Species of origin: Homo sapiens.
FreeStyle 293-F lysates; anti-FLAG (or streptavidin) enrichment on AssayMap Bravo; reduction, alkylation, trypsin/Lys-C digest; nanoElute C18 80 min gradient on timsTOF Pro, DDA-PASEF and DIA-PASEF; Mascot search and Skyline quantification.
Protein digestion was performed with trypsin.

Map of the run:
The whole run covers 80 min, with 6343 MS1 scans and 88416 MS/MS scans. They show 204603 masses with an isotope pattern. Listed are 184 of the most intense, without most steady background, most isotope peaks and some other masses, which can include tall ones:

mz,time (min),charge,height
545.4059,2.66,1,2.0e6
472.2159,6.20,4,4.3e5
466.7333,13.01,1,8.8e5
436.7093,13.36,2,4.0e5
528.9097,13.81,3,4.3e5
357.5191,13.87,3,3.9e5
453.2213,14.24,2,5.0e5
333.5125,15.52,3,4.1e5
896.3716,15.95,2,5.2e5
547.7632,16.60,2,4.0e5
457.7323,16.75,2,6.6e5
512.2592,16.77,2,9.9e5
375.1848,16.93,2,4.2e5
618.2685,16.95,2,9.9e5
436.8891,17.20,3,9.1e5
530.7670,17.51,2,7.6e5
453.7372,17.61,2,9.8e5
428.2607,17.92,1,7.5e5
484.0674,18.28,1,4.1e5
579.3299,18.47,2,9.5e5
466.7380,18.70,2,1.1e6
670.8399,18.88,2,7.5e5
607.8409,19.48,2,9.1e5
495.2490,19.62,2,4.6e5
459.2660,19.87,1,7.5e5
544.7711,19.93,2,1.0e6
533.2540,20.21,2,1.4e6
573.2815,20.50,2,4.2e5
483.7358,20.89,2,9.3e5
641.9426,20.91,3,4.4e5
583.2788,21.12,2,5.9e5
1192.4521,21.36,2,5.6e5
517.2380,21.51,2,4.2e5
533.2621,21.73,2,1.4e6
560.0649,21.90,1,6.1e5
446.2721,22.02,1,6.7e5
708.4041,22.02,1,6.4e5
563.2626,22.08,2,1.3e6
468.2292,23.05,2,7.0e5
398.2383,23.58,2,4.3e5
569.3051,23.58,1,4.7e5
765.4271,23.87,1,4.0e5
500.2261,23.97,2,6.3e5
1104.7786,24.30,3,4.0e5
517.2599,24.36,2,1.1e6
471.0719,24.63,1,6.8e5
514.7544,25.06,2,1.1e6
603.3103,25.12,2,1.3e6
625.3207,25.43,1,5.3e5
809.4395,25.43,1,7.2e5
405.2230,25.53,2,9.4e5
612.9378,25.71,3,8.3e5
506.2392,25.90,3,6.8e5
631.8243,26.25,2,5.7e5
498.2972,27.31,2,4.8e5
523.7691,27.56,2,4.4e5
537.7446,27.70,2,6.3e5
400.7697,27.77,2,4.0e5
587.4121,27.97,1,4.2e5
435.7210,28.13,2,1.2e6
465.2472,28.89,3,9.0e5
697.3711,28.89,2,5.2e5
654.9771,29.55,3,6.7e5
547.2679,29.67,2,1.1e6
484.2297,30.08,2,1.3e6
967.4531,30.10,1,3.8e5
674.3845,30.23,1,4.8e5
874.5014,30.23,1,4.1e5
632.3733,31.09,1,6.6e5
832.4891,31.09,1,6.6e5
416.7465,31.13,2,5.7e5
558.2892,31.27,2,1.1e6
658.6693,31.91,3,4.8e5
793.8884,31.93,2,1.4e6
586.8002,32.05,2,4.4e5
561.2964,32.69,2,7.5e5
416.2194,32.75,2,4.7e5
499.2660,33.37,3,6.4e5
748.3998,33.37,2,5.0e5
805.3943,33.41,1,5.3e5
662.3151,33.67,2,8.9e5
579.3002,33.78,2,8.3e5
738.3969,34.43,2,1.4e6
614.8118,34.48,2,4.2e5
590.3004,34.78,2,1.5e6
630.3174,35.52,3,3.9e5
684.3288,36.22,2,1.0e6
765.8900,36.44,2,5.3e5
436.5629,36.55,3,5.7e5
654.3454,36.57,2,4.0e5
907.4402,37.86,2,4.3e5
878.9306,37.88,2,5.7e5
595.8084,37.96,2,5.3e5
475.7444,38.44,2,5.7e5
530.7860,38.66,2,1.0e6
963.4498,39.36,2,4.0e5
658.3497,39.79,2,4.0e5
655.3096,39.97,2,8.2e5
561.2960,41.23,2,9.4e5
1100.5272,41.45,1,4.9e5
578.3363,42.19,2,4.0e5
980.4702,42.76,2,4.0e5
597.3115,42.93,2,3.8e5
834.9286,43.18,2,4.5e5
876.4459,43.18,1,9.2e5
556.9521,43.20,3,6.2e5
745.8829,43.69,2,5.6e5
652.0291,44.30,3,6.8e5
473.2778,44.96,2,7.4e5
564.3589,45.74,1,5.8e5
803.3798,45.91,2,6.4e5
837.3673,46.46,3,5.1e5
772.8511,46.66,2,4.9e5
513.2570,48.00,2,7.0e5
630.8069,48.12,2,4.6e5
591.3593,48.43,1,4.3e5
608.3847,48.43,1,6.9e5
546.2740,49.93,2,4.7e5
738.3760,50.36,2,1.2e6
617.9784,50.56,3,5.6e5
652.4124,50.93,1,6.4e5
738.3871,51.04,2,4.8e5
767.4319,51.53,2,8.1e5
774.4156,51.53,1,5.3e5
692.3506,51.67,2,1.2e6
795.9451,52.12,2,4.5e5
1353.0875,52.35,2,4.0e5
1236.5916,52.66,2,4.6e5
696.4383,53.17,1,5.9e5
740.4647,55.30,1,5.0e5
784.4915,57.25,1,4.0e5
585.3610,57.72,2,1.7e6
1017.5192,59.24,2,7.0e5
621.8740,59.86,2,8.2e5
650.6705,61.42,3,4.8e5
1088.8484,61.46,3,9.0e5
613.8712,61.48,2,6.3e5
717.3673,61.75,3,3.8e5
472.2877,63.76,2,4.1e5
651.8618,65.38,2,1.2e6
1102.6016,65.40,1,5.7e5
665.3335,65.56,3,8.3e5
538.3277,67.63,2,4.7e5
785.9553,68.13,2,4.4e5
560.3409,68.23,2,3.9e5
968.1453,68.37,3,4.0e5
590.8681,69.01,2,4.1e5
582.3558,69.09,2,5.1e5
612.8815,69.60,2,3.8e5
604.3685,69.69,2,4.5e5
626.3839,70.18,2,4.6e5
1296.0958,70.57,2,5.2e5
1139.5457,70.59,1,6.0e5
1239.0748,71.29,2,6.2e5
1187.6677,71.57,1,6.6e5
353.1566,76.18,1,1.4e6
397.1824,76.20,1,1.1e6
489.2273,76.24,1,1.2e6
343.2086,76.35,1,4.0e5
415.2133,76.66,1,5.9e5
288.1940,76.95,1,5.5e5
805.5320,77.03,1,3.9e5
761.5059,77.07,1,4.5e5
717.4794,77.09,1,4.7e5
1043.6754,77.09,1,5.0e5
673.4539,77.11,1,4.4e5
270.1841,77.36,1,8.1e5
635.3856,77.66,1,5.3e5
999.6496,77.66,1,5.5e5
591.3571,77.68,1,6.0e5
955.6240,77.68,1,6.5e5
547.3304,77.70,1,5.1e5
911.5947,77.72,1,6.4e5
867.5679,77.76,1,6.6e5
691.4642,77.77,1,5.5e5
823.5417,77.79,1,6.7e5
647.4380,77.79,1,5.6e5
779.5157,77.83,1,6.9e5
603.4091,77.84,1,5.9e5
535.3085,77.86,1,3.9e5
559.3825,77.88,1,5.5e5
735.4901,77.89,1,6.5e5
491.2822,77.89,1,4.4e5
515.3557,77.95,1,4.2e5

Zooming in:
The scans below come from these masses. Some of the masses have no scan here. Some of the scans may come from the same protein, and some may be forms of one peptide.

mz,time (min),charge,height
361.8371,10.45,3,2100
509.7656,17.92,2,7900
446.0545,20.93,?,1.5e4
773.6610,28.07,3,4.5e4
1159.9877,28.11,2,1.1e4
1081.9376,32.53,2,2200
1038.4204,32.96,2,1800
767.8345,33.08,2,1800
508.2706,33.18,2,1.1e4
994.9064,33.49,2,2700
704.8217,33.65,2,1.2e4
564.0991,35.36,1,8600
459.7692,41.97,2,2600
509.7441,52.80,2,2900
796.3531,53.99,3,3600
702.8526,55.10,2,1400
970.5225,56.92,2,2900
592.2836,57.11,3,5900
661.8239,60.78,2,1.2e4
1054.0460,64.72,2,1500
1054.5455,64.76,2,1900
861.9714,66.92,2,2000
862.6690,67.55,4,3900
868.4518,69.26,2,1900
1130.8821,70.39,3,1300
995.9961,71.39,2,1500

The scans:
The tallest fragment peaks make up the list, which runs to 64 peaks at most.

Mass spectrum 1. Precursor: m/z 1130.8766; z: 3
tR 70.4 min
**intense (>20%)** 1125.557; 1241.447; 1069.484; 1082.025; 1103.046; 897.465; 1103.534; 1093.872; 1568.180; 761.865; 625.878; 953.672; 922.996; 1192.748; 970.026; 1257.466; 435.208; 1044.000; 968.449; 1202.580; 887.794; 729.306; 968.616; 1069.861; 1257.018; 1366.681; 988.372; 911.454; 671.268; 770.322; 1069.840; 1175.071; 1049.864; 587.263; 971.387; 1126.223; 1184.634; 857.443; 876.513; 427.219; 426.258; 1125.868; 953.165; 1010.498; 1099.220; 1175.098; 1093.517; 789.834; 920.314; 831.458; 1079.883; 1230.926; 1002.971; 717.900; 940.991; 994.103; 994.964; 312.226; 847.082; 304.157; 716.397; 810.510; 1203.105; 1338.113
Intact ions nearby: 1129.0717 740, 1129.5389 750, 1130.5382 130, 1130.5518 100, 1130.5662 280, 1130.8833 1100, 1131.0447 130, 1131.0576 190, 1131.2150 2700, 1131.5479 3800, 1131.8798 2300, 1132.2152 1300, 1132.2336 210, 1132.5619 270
Proposed sequence: LADQC[Carbamidomethyl]TGLQGFLVFHSFGGGTGSGFTSLLMER
How sure: 0.60
Protein: Tubulin alpha-1B chain (TUBA1B, P68363) (or a close relative), if the peptide is right
Peak assignments: y2 = 304.157, y3 = 435.208, y20++ = 1044.000, y23++ = 1202.580

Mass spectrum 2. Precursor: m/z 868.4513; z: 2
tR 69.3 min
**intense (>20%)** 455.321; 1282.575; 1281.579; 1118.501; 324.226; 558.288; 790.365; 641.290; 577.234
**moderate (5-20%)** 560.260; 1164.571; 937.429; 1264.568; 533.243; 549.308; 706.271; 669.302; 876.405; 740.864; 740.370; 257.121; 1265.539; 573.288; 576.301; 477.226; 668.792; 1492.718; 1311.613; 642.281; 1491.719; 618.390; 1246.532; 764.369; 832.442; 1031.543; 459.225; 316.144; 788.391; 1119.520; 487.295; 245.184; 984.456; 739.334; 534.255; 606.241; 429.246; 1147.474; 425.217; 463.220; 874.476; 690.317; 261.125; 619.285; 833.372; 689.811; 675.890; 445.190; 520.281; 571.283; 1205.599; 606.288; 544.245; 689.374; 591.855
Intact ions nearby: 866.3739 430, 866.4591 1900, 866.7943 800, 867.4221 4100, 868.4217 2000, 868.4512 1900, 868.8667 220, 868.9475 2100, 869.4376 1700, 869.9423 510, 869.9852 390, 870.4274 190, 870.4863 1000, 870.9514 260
Proposed sequence: FLESVEGNQNYPLLL
How sure: 0.99
Protein: Exportin-2 (CSE1L, P55060)
Peak assignments: y2 = 245.184, y4 = 455.321, y5 = 618.390, y9 = 1031.543, b4 = 477.226, b5 = 576.301, b8 = 876.405, b10 = 1118.501, b11 = 1281.579, b13 = 1491.719, b4-H2O = 459.225, b5-H2O = 558.288, b11-NH3 = 1264.568, int PLL = 324.226, int ESVE = 445.190, b11 isotope = 1282.575, b13 isotope = 1492.718

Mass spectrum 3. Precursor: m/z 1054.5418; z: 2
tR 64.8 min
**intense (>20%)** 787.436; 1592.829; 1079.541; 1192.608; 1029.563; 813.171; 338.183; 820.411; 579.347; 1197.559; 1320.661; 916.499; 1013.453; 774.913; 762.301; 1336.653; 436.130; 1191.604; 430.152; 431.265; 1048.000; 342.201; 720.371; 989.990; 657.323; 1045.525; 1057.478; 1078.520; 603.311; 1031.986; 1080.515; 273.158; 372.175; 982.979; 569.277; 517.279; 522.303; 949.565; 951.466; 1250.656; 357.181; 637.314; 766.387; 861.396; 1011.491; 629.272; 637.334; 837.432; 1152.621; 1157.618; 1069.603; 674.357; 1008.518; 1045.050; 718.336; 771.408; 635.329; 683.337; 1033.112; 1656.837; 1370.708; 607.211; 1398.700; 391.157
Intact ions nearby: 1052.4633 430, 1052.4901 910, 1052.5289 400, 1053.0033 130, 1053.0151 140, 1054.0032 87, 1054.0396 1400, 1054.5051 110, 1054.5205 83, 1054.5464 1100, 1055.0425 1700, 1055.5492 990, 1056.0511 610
Proposed sequence: AVFDQIIELQNAQDAIYR at M+1
How sure: 0.90
Protein: Gamma-tubulin complex component 3 (TUBGCP3, Q96CW5)
Peak assignments: y2 = 338.183, y4 = 522.303, y5 = 637.334, y9 = 1078.520, y10 = 1191.604, y11 = 1320.661, b6 = 674.357, b7 = 787.436, b9 = 1029.563, b10 = 1157.618, b15 = 1656.837, b6-NH3 = 657.323, p-H2O++ = 1045.050, p-NH3++ = 1045.525, y10 isotope = 1192.608

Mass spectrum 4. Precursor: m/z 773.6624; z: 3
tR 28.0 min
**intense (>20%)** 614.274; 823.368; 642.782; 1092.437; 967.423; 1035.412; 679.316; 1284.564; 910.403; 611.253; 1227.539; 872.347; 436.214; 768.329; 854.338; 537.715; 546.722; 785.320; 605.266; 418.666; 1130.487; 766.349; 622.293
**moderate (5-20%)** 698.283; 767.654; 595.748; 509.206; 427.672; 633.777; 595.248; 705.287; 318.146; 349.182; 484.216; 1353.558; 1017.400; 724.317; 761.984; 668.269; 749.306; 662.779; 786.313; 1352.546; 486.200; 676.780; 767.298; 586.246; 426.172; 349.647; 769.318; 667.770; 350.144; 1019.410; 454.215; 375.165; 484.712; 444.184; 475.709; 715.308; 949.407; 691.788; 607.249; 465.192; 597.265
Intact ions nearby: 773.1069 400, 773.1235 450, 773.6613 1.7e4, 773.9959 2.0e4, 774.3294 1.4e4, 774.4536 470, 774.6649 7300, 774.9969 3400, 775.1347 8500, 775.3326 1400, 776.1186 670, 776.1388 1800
Proposed sequence: HGSGSGQSSSYGPYGSGSGWSSSR
How sure: 0.99
Protein: Hornerin (HRNR, Q86YZ3), a common contaminant
Peak assignments: y3 = 349.182, y4 = 436.214, y5 = 622.293, y6 = 679.316, y7 = 766.349, y8 = 823.368, y9 = 910.403, y10 = 967.423, y10++ = 484.216, y11 = 1130.487, y12 = 1227.539, y12++ = 614.274, y13 = 1284.564, y13++ = 642.782, y14++ = 724.317, b5 = 426.172, b7 = 611.253, b8 = 698.283, b8++ = 349.647, b9 = 785.320, b10 = 872.347, b11 = 1035.412, b12 = 1092.437, b12++ = 546.722, b13++ = 595.248, b14 = 1352.546, b14++ = 676.780, b15++ = 705.287, y5-NH3 = 605.266, y7-NH3++ = 375.165, y10-H2O = 949.407, y13-H2O++ = 633.777, y14-H2O++ = 715.308, b9-H2O = 767.298, b10-H2O = 854.338, b10-H2O++ = 427.672, b11-H2O = 1017.400, b11-H2O++ = 509.206, b12-H2O++ = 537.715, b13-H2O++ = 586.246, b14-H2O++ = 667.770, b14-NH3++ = 668.269, p-H2O+++ = 767.654, int YGP = 318.146, b13++ isotope = 595.748, b14 isotope = 1353.558

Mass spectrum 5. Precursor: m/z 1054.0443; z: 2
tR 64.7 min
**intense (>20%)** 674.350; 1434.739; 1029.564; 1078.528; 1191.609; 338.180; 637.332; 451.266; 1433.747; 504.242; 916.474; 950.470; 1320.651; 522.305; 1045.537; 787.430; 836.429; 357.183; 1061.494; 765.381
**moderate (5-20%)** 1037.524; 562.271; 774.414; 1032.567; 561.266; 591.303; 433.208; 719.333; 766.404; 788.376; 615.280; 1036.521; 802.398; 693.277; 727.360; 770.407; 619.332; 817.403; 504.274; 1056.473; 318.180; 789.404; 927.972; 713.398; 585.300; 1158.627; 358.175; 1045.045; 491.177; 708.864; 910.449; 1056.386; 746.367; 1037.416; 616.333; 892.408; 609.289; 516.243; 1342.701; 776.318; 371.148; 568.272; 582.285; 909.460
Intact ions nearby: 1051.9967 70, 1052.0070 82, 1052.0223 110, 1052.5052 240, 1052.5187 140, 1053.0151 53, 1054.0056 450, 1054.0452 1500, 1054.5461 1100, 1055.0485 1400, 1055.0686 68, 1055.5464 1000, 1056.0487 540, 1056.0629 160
Proposed sequence: AVFDQIIELQNAQDAIYR
How sure: 0.99
Protein: Gamma-tubulin complex component 3 (TUBGCP3, Q96CW5)
Peak assignments: y2 = 338.180, y3 = 451.266, y4 = 522.305, y5 = 637.332, y6 = 765.381, y7 = 836.429, y8 = 950.470, y9 = 1078.528, y10 = 1191.609, y11 = 1320.651, y12 = 1433.747, b3 = 318.180, b4 = 433.208, b5 = 561.266, b6 = 674.350, b7 = 787.430, b8 = 916.474, b9 = 1029.564, b12 = 1342.701, y9-NH3 = 1061.494, y12-NH3++ = 708.864, b7-NH3 = 770.407, p-H2O++ = 1045.045, p-NH3++ = 1045.537, int FDQI = 504.242

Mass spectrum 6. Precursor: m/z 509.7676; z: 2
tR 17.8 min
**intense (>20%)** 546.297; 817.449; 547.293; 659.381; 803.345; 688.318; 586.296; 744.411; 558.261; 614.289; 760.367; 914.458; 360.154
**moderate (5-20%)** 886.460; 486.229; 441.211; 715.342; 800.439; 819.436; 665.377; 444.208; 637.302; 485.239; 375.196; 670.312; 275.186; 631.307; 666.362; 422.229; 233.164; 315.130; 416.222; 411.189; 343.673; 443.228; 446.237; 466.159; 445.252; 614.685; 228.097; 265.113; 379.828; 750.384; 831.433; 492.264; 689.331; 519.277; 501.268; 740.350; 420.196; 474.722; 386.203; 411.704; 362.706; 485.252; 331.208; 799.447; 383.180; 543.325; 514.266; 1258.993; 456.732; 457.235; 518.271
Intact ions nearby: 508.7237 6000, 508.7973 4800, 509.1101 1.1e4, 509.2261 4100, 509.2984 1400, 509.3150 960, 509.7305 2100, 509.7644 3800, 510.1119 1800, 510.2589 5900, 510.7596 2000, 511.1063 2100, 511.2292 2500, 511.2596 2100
Proposed sequence: NSGTLTNGVR
How sure: 0.99
Peak assignments: y3 = 331.208, y4 = 445.252, y5 = 546.297, y6 = 659.381, y8 = 817.449, b4 = 360.154, b7 = 688.318, y8-H2O = 799.447, y9-H2O = 886.460, b7-H2O = 670.312, int LTNG = 386.203

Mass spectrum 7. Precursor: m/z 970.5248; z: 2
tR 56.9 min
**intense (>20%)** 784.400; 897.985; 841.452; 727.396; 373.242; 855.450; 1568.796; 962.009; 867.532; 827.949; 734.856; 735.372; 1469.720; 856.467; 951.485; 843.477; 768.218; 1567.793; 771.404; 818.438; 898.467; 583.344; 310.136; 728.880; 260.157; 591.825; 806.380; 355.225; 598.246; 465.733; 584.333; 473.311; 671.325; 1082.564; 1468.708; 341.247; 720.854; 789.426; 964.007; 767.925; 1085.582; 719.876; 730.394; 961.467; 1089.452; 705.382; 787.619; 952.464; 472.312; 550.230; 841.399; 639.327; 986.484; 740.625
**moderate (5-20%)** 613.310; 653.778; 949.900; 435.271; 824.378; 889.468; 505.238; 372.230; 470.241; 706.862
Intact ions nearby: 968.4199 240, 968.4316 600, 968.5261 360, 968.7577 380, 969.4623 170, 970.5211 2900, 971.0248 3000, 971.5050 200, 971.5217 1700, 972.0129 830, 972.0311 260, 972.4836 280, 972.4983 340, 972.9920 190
Proposed sequence: KLEDQLQGGQLEEVILQ
How sure: 0.75
Protein: NADH dehydrogenase [ubiquinone] 1 alpha subcomplex subunit 5 (NDUFA5, Q16718), if the peptide is right
Peak assignments: y2 = 260.157, y3 = 373.242, y4 = 472.312, y6 = 730.394, y7 = 843.477, y10 = 1085.582, b6 = 727.396, b7 = 855.450, b13 = 1468.708, b13++ = 734.856, b14 = 1567.793, b14++ = 784.400, y5-H2O = 583.344, y5-NH3 = 584.333, b9-H2O = 951.485, b9-NH3 = 952.464, p-NH3++ = 962.009, b13 isotope = 1469.720, b14 isotope = 1568.796

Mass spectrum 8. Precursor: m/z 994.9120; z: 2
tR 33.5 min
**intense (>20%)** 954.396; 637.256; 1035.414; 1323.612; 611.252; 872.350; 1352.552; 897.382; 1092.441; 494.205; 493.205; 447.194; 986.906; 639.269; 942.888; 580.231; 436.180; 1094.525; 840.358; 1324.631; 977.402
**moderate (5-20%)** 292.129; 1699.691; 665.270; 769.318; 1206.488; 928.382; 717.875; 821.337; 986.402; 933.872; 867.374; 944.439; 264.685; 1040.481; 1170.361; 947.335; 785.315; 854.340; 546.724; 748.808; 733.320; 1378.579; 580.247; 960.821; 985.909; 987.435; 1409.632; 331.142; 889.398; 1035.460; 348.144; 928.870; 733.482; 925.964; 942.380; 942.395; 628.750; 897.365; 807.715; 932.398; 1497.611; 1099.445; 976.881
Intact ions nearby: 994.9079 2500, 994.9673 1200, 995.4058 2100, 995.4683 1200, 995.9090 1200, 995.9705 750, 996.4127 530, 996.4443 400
Against scan 4, the neutral mass is about 330.16 Da lighter. Recurring here: that scan's b7, b9, b10, b11, b12, b12++ and b14. Moved by the same mass: scan 4's y5 to 292.129 (y2 here), y8 to 493.205 (y5 here), y10 to 637.256 (y7 here), y12 to 897.365 (y9 here), y13 to 954.396 (y10 here).
Proposed sequence: HGSGSGQSSSYGPYGSGSGWS
How sure: 0.99
Protein: Hornerin (HRNR, Q86YZ3), a common contaminant
Peak assignments: y2 = 292.129, y4 = 436.180, y5 = 493.205, y6 = 580.231, y7 = 637.256, y9 = 897.365, y10 = 954.396, y14 = 1378.579, b7 = 611.252, b9 = 785.315, b10 = 872.350, b11 = 1035.414, b12 = 1092.441, b12++ = 546.724, b14 = 1352.552, b16++ = 748.808, b20++ = 942.380, y3-H2O = 331.142, y11-H2O = 1099.445, b10-H2O = 854.340, b20-NH3++ = 933.872, p-H2O++ = 985.909, p-NH3++ = 986.402, b20++ isotope = 942.888, p-NH3++ isotope = 986.906

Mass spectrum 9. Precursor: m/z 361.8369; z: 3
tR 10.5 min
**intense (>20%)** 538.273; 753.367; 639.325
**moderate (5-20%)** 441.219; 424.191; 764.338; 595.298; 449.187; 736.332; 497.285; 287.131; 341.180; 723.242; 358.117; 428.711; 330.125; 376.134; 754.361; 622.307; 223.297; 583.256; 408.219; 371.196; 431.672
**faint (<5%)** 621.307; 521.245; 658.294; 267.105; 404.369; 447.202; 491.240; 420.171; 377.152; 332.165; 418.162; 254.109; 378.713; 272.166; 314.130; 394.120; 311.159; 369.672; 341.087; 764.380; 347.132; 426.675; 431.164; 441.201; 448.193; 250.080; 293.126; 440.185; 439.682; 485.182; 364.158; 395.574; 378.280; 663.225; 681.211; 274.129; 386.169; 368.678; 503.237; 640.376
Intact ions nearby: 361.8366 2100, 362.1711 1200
Proposed sequence: AVC[Carbamidomethyl]NTPHER
How sure: 0.98
Protein: NADH dehydrogenase [ubiquinone] 1 alpha subcomplex subunit 5 (NDUFA5, Q16718)
Peak assignments: y3 = 441.219, y4 = 538.273, y5 = 639.325, y6 = 753.367, y2-NH3 = 287.131, y3-NH3 = 424.191, y4-NH3 = 521.245, y5-H2O = 621.307, y5-H2O++ = 311.159, y6-NH3 = 736.332, y6-NH3++ = 368.678, y7-H2O++ = 448.193

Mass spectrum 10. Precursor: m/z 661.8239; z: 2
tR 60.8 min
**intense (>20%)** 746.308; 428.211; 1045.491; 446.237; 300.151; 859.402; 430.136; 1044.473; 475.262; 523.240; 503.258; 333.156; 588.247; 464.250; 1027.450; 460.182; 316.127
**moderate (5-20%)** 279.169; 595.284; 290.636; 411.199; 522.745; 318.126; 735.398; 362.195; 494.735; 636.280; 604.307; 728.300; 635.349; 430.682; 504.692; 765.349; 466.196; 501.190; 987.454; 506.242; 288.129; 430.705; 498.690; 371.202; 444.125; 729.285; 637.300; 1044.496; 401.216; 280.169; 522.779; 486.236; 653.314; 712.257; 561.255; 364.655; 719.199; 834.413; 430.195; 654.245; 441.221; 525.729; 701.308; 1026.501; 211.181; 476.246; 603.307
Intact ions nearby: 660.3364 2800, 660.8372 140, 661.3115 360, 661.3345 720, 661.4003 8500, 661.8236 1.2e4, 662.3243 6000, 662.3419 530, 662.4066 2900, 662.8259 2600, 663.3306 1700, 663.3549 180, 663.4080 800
Proposed sequence: LADQC[Carbamidomethyl]TGLQGFL
How sure: 0.99
Protein: Tubulin alpha-1B chain (TUBA1B, P68363) (or a close relative)
Peak assignments: y2 = 279.169, y4 = 464.250, y7 = 735.398, b3 = 300.151, b4 = 428.211, b5 = 588.247, b7 = 746.308, b8 = 859.402, b9 = 987.454, b10 = 1044.473, y4-H2O = 446.237, b7-H2O = 728.300, b7-NH3 = 729.285, b10-NH3 = 1027.450, p-NH3++ = 653.314, int QGF = 333.156

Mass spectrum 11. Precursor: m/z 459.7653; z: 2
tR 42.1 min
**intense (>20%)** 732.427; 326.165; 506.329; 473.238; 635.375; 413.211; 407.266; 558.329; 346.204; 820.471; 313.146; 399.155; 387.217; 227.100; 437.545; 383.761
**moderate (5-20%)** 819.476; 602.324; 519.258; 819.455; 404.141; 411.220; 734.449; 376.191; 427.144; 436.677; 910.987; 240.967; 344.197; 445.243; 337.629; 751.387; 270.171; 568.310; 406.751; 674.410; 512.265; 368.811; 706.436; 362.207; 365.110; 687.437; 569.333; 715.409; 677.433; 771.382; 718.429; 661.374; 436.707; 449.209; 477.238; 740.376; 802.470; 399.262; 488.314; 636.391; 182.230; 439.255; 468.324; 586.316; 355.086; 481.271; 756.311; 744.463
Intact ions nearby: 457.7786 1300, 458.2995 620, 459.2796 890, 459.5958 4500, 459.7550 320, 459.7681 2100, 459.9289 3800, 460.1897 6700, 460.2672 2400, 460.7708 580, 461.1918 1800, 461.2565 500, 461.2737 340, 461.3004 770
Proposed sequence: VSPEVFLK
How sure: 0.98
Protein: Dynein axonemal assembly factor 5 (DNAAF5, Q86Y56)
Peak assignments: y3 = 407.266, y4 = 506.329, y5 = 635.375, y6 = 732.427, y7 = 819.455, b4 = 413.211, b5 = 512.265, y6-NH3 = 715.409, int PEVF = 473.238

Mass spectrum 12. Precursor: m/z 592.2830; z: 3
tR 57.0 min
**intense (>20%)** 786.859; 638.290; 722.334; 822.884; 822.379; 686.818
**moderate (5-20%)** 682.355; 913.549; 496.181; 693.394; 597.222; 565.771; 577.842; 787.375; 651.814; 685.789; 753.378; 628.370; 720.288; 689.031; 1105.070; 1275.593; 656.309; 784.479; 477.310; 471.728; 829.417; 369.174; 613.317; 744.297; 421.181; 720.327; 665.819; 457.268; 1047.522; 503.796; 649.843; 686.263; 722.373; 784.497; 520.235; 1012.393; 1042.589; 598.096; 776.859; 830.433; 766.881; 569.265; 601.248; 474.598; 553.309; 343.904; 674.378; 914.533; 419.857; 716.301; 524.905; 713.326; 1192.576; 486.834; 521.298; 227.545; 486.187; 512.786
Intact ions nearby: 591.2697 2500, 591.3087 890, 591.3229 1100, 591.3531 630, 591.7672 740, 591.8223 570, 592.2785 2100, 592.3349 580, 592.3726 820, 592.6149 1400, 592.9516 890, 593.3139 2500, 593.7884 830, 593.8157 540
Proposed sequence: DQHDTFFLRDPAEAL
How sure: 0.99
Protein: Phenylalanine--tRNA ligase alpha subunit (FARSA, Q9Y285)
Peak assignments: b4 = 496.181, b5 = 597.222, b6 = 744.297, b10 = 1275.593, b10++ = 638.290, b11++ = 686.818, b12++ = 722.334, b13++ = 786.859, b14++ = 822.379, y7-H2O = 753.378, b12-H2O++ = 713.326, a6 = 716.301, b14++ isotope = 822.884

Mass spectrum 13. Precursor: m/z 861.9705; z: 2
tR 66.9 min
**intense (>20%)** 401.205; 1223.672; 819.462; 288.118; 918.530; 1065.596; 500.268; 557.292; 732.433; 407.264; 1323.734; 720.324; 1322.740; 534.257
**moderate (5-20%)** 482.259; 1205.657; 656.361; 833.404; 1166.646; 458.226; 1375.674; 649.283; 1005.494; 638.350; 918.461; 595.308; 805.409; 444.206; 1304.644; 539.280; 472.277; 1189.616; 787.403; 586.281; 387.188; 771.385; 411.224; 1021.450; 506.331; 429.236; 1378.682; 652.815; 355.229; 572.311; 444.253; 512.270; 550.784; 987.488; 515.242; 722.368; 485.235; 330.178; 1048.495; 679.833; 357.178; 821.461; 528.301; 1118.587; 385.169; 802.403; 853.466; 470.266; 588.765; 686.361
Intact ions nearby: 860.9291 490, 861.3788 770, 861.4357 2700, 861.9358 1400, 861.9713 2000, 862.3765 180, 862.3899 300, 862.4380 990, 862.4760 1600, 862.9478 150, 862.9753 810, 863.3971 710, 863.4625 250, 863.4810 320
Against scan 11, the neutral mass is about 804.41 Da heavier. Recurring here: that scan's y3, y4, y6 and y7.
Proposed sequence: SAELVGTFVSPEVFLK
How sure: 0.99
Protein: Dynein axonemal assembly factor 5 (DNAAF5, Q86Y56)
Peak assignments: y3 = 407.264, y4 = 506.331, y6 = 732.433, y7 = 819.462, y8 = 918.530, y9 = 1065.596, y10 = 1166.646, y11 = 1223.672, y12 = 1322.740, b3 = 288.118, b4 = 401.205, b5 = 500.268, b6 = 557.292, b8 = 805.409, y11-H2O = 1205.657, b5-H2O = 482.259, b6-H2O = 539.280, b8-H2O = 787.403, a5 = 472.277, p-NH3++ = 853.466, y12 isotope = 1323.734

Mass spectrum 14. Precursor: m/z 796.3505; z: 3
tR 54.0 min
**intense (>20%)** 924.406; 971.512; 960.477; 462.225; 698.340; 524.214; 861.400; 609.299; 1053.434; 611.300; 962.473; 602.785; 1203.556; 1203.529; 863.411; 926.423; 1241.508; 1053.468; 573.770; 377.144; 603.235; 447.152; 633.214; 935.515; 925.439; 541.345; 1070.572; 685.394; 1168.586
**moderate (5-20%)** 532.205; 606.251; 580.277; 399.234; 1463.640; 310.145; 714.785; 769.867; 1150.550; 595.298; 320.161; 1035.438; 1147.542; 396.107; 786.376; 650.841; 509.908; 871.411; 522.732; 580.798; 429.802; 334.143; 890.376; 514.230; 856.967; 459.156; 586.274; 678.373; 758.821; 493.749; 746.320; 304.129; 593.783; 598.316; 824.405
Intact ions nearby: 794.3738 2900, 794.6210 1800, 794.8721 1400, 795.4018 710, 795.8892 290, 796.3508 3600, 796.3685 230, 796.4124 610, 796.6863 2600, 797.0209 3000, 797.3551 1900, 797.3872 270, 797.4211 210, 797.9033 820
Proposed sequence: AFVH[Carbamidomethyl]WYVGEGMEEGEFSEAR
How sure: 0.40
Close rivals: [Carbamidomethyl]-AFVHWYVGEGMEEGEFSEAR (prob. 0.30)
Protein: Tubulin alpha-1B chain (TUBA1B, P68363) (or a close relative), if the peptide is right
Peak assignments for the leading candidate: y4 = 462.225, y5 = 609.299, y8 = 924.406, y9 = 1053.434, y11 = 1241.508, y17++ = 1035.438, b5 = 698.340, b6 = 861.400, b7 = 960.477, b9++ = 573.770, b10 = 1203.556, b12 = 1463.640, int YVG = 320.161, int EGME = 447.152

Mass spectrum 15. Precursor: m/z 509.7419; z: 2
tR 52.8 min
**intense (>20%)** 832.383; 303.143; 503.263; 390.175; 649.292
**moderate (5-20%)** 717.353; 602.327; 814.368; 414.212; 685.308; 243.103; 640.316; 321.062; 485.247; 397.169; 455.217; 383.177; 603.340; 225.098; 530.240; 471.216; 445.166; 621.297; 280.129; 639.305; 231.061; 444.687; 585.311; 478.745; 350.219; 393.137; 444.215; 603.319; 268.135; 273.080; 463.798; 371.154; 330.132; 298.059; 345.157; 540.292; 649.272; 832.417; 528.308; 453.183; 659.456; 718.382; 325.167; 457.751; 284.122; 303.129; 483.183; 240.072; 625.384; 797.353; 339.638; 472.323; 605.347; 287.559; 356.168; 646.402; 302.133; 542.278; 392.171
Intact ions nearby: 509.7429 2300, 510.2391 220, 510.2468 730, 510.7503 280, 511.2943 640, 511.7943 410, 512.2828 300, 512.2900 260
Proposed sequence: SVDDVLSHF
How sure: 0.99
Protein: Dynein axonemal assembly factor 5 (DNAAF5, Q86Y56)
Peak assignments: y2 = 303.143, y3 = 390.175, y4 = 503.263, y5 = 602.327, y6 = 717.353, y7 = 832.383, b3 = 302.133, y4-H2O = 485.247, y7-H2O = 814.368, b3-H2O = 284.122, int SH = 225.098, int DD = 231.061

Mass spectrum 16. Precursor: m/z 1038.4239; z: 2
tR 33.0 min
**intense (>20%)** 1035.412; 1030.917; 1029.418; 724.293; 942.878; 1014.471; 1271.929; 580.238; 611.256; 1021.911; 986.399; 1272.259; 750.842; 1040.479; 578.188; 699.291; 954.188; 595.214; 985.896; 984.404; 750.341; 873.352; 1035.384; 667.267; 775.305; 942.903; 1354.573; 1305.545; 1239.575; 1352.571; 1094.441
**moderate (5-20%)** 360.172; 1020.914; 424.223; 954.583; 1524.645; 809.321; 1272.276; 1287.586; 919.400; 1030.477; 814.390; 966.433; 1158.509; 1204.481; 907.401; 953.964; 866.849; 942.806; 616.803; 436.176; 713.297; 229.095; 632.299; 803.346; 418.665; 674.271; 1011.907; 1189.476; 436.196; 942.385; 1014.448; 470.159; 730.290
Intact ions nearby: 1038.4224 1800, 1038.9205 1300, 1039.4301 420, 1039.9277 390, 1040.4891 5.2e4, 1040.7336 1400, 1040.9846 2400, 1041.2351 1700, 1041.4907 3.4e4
Compared with scan 8, the neutral mass is about 87.02 Da heavier. Recurring here: scan 8's b7, b11, b14 and b20++. Shifted by that mass: scan 8's y5 to 580.238 (y6 here), y6 to 667.267 (y7 here), y7 to 724.293 (y8 here), y9 to 984.404 (y10 here).
Proposed sequence: HGSGSGQSSSYGPYGSGSGWSS
How sure: 0.99
Protein: Hornerin (HRNR, Q86YZ3), a common contaminant
Peak assignments: y4 = 436.176, y6 = 580.238, y7 = 667.267, y8 = 724.293, y10 = 984.404, y12 = 1204.481, b7 = 611.256, b11 = 1035.412, b13 = 1189.476, b14 = 1352.571, b20++ = 942.385, b21++ = 985.896, p-H2O++ = 1029.418, b21++ isotope = 986.399

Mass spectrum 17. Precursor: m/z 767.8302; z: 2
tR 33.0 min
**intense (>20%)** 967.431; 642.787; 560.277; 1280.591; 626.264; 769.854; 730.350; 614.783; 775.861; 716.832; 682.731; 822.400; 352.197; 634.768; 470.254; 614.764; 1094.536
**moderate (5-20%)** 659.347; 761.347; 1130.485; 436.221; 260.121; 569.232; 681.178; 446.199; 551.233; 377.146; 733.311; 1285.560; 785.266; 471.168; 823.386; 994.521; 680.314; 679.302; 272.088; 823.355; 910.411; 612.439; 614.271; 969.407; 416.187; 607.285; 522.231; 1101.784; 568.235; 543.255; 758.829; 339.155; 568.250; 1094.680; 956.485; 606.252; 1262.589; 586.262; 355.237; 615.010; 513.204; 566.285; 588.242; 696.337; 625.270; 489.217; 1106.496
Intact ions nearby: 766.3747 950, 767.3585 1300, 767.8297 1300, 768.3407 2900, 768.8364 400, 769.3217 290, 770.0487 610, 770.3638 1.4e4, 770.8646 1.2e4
Compared with scan 4, the neutral mass is about 784.32 Da lighter. The peaks in common include scan 4's y4, y8, y9, y10, y11, y12++ and y13++. Shifted by that mass: that scan's b14 to 568.235 (b5 here).
Proposed sequence: SYGPYGSGSGWSSSR
How sure: 0.99
Protein: Hornerin (HRNR, Q86YZ3), a common contaminant
Peak assignments: y4 = 436.221, y8 = 823.355, y9 = 910.411, y10 = 967.431, y11 = 1130.485, y12++ = 614.271, y13++ = 642.787, b5 = 568.235, b6 = 625.270, p-H2O++ = 758.829

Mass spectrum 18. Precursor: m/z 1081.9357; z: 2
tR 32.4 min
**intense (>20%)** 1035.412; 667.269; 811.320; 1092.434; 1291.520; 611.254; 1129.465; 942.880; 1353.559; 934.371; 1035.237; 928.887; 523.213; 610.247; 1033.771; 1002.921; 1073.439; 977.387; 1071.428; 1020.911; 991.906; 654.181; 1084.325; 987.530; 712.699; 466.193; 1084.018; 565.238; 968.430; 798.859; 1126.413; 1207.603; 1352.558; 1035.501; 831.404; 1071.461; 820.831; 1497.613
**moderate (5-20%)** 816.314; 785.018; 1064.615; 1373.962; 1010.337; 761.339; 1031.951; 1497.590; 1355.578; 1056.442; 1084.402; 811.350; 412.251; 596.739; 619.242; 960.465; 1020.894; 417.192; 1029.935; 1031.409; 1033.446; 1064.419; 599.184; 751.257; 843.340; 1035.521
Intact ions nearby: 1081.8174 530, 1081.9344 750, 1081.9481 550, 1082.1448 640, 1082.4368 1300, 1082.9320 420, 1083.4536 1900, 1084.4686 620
Compared with scan 16, this peptide measures about 87.02 Da heavier. Recurring here: scan 16's b7, b11 and b14. Moved by the same mass: scan 16's y4 to 523.213 (y5 here), y6 to 667.269 (y7 here), y8 to 811.320 (y9 here), y10 to 1071.428 (y11 here), y12 to 1291.520 (y13 here).
Proposed sequence: HGSGSGQSSSYGPYGSGSGWSSS
How sure: 0.90
Protein: Hornerin (HRNR, Q86YZ3), a common contaminant
Peak assignments: y4 = 466.193, y5 = 523.213, y6 = 610.247, y7 = 667.269, y9 = 811.320, y11 = 1071.428, y13 = 1291.520, b7 = 611.254, b11 = 1035.412, b12 = 1092.434, b14 = 1352.558, b18++ = 820.831, b21-NH3++ = 977.387, b22-NH3++ = 1020.894

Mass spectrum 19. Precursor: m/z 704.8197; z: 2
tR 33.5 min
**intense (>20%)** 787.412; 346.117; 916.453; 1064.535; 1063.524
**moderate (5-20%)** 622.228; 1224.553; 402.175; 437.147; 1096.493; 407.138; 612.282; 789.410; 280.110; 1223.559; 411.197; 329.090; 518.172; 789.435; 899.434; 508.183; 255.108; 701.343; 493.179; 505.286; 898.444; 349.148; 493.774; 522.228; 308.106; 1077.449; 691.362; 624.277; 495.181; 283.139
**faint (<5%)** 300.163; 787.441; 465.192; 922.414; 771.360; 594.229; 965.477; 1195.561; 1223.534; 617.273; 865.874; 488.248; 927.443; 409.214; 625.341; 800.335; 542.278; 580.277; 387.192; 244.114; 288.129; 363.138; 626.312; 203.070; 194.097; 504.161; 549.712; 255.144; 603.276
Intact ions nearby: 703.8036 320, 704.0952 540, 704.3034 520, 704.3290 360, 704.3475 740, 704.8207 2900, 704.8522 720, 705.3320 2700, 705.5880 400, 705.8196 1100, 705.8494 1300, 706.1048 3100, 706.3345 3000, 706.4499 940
Proposed sequence: NAC[Carbamidomethyl]FEPANQMVK
How sure: 0.90
Protein: Tubulin alpha-1B chain (TUBA1B, P68363) (or a close relative)
Peak assignments: y4 = 505.286, y7 = 787.412, y8 = 916.453, y9 = 1063.524, y10 = 1223.559, y10++ = 612.282, b3 = 346.117, b4 = 493.179, b5 = 622.228, y4-NH3 = 488.248, y8-H2O = 898.444, y8-NH3 = 899.434, y10-H2O++ = 603.276, b3-NH3 = 329.090, a4 = 465.192, a5 = 594.229, int C[Carbamidomethyl]F-CO = 280.110, int PAN = 283.139, int C[Carbamidomethyl]F = 308.106, int PANQ = 411.197, int C[Carbamidomethyl]FE = 437.147, int AC[Carbamidomethyl]FE = 508.183, y9 isotope = 1064.535

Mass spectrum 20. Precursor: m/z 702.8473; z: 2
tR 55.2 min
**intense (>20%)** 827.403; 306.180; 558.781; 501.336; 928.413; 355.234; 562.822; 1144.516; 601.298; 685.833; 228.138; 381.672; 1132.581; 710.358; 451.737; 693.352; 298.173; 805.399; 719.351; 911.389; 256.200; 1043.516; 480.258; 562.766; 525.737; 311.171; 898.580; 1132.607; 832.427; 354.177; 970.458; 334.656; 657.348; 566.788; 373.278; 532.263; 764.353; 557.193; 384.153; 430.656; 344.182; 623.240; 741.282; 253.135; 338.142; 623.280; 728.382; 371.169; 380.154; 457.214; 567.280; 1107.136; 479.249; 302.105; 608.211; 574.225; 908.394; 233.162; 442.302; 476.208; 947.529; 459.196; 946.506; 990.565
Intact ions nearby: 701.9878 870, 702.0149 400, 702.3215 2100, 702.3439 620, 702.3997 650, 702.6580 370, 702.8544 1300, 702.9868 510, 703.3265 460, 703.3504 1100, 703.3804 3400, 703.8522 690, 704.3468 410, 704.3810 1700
Proposed sequence: [Carbamidomethyl]-NTWDC[Carbamidomethyl]GLQILK
How sure: 0.35
Protein: Tricarboxylate transport protein, mitochondrial (SLC25A1, P53007), if the peptide is right
Peak assignments: y3 = 373.278, y4 = 501.336, y8 = 946.506, y9 = 1132.581, y9++ = 566.788, b3 = 459.196, b4 = 574.225, b4-NH3 = 557.193

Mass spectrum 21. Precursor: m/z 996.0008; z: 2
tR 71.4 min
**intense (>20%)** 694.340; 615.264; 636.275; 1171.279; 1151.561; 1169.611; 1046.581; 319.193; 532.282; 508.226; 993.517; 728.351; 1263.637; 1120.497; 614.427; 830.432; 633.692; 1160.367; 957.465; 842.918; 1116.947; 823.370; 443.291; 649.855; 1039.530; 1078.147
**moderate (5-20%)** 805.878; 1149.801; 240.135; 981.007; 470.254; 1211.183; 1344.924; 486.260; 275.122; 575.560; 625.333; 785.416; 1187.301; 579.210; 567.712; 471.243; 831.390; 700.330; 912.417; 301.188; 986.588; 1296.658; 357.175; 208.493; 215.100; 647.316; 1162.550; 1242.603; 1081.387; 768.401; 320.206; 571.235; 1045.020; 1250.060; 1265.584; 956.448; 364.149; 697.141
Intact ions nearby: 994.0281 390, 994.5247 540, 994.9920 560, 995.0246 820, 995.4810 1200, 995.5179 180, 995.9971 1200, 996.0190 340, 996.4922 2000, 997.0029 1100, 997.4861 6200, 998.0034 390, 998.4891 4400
Proposed sequence: NELEEILDVIEPSEFSK
How sure: 0.60
Protein: Serine/threonine-protein phosphatase 2A 56 kDa regulatory subunit delta isoform (PPP2R5D, Q14738), if the peptide is right
Peak assignments: y6 = 694.340, y7 = 823.370, y11 = 1263.637, b3 = 357.175, b5 = 615.264, b6 = 728.351, b8 = 956.448, b10-NH3 = 1151.561, int SEF = 364.149, int EILD = 471.243

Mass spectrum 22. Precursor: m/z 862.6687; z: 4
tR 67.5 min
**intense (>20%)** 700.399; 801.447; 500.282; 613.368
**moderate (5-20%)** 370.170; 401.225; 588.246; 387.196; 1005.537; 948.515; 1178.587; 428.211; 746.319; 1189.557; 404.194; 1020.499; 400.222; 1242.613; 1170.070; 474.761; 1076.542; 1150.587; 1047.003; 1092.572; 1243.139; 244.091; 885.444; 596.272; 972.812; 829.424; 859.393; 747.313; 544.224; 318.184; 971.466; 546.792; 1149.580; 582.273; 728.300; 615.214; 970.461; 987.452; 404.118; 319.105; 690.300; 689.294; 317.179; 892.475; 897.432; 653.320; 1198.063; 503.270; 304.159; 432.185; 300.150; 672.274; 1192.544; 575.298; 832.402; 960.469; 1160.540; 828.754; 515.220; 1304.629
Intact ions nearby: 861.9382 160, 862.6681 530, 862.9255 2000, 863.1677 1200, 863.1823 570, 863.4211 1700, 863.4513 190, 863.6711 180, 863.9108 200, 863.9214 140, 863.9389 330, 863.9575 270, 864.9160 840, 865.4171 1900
Proposed sequence: LADQC[Carbamidomethyl]TGLQGFLVFH[Carbamidomethyl]SFGGGTGSGFTSLLMER
How sure: 0.20
Close rivals: LADQC[Carbamidomethyl]TGLQGFLVFHSFGGGTGSGFTSLLM[Carbamidomethyl]ER (prob. 0.05)
Protein: Tubulin alpha-1B chain (TUBA1B, P68363) (or a close relative), if the peptide is right
Peak assignments for the leading candidate: y2 = 304.159, b3 = 300.150, b4 = 428.211, b5 = 588.246, b6 = 689.294, b7 = 746.319, b8 = 859.393, b9 = 987.452, b12 = 1304.629, b19++ = 1047.003, b23++ = 1198.063, b6-NH3 = 672.274, b7-H2O = 728.300, b23-NH3++ = 1189.557

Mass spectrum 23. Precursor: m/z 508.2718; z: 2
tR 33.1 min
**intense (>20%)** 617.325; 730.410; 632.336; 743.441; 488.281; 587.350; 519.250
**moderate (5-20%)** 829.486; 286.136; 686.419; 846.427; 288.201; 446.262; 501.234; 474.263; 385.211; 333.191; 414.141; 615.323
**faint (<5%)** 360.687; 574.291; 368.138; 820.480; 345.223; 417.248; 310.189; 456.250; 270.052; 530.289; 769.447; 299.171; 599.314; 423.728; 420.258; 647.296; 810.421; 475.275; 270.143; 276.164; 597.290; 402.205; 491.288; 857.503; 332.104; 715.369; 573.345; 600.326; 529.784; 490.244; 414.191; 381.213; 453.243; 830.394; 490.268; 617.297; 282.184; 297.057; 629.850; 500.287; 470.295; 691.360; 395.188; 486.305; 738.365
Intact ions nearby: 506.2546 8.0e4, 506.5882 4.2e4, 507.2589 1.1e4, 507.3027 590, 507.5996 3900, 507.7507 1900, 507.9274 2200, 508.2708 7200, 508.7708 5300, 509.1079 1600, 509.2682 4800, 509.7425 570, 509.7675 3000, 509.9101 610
Proposed sequence: GEVIEAELR
How sure: 0.99
Protein: Phenylalanine--tRNA ligase alpha subunit (FARSA, Q9Y285)
Peak assignments: y2 = 288.201, y3 = 417.248, y4 = 488.281, y5 = 617.325, y6 = 730.410, y7 = 829.486, b3 = 286.136, b6 = 599.314, b4-H2O = 381.213

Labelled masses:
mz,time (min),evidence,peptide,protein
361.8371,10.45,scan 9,AVC[Carbamidomethyl]NTPHER,NDUFA5
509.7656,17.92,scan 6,NSGTLTNGVR,-
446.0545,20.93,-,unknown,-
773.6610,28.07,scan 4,HGSGSGQSSSYGPYGSGSGWSSSR,"HRNR, a contaminant"
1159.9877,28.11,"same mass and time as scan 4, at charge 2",HGSGSGQSSSYGPYGSGSGWSSSR,"HRNR, a contaminant"
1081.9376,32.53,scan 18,HGSGSGQSSSYGPYGSGSGWSSS,"HRNR, a contaminant"
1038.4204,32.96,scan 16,HGSGSGQSSSYGPYGSGSGWSS,"HRNR, a contaminant"
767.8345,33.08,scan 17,SYGPYGSGSGWSSSR,"HRNR, a contaminant"
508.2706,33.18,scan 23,GEVIEAELR,FARSA
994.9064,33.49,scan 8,HGSGSGQSSSYGPYGSGSGWS,"HRNR, a contaminant"
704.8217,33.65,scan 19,NAC[Carbamidomethyl]FEPANQMVK,TUBA1B (or a close relative)
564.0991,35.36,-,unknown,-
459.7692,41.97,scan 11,VSPEVFLK,DNAAF5
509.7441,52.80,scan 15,SVDDVLSHF,DNAAF5
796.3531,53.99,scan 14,AFVH[Carbamidomethyl]WYVGEGMEEGEFSEAR (only a guess),"TUBA1B (or a close relative), if the peptide is right"
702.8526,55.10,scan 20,[Carbamidomethyl]-NTWDC[Carbamidomethyl]GLQILK (only a guess),"SLC25A1, if the peptide is right"
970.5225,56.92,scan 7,KLEDQLQGGQLEEVILQ (uncertain),"NDUFA5, if the peptide is right"
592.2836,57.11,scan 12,DQHDTFFLRDPAEAL,FARSA
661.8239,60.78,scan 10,LADQC[Carbamidomethyl]TGLQGFL,TUBA1B (or a close relative)
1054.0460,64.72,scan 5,AVFDQIIELQNAQDAIYR,TUBGCP3
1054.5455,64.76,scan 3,AVFDQIIELQNAQDAIYR at M+1,TUBGCP3
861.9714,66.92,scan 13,SAELVGTFVSPEVFLK,DNAAF5
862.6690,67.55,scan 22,LADQC[Carbamidomethyl]TGLQGFLVFH[Carbamidomethyl]SFGGGTGSGFTSLLMER (only a guess),"TUBA1B (or a close relative), if the peptide is right"
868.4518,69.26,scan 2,FLESVEGNQNYPLLL,CSE1L
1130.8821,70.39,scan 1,LADQC[Carbamidomethyl]TGLQGFLVFHSFGGGTGSGFTSLLMER (uncertain),"TUBA1B (or a close relative), if the peptide is right"
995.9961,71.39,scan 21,NELEEILDVIEPSEFSK (uncertain),"PPP2R5D, if the peptide is right"

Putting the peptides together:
- Scans 4, 8, 16, 17 and 18: 5 peptides of Hornerin (HRNR, Q86YZ3), a common contaminant. These scans cover residues 1954-1977 of its 2850 residues.
- Scans 10 and 19: 2 peptides of Tubulin alpha-1B chain (TUBA1B, P68363). These scans cover residues 125-136 and 293-304 of its 451 residues. Each could also come from a close relative. Scans 1, 14 and 22 may belong here too.
- Scans 11, 13 and 15: 3 peptides of Dynein axonemal assembly factor 5 (DNAAF5, Q86Y56). These scans cover residues 242-250 and 423-438 of its 855 residues.
- Scans 12 and 23: 2 peptides of Phenylalanine--tRNA ligase alpha subunit (FARSA, Q9Y285). These scans cover residues 48-56 and 272-286 of its 508 residues.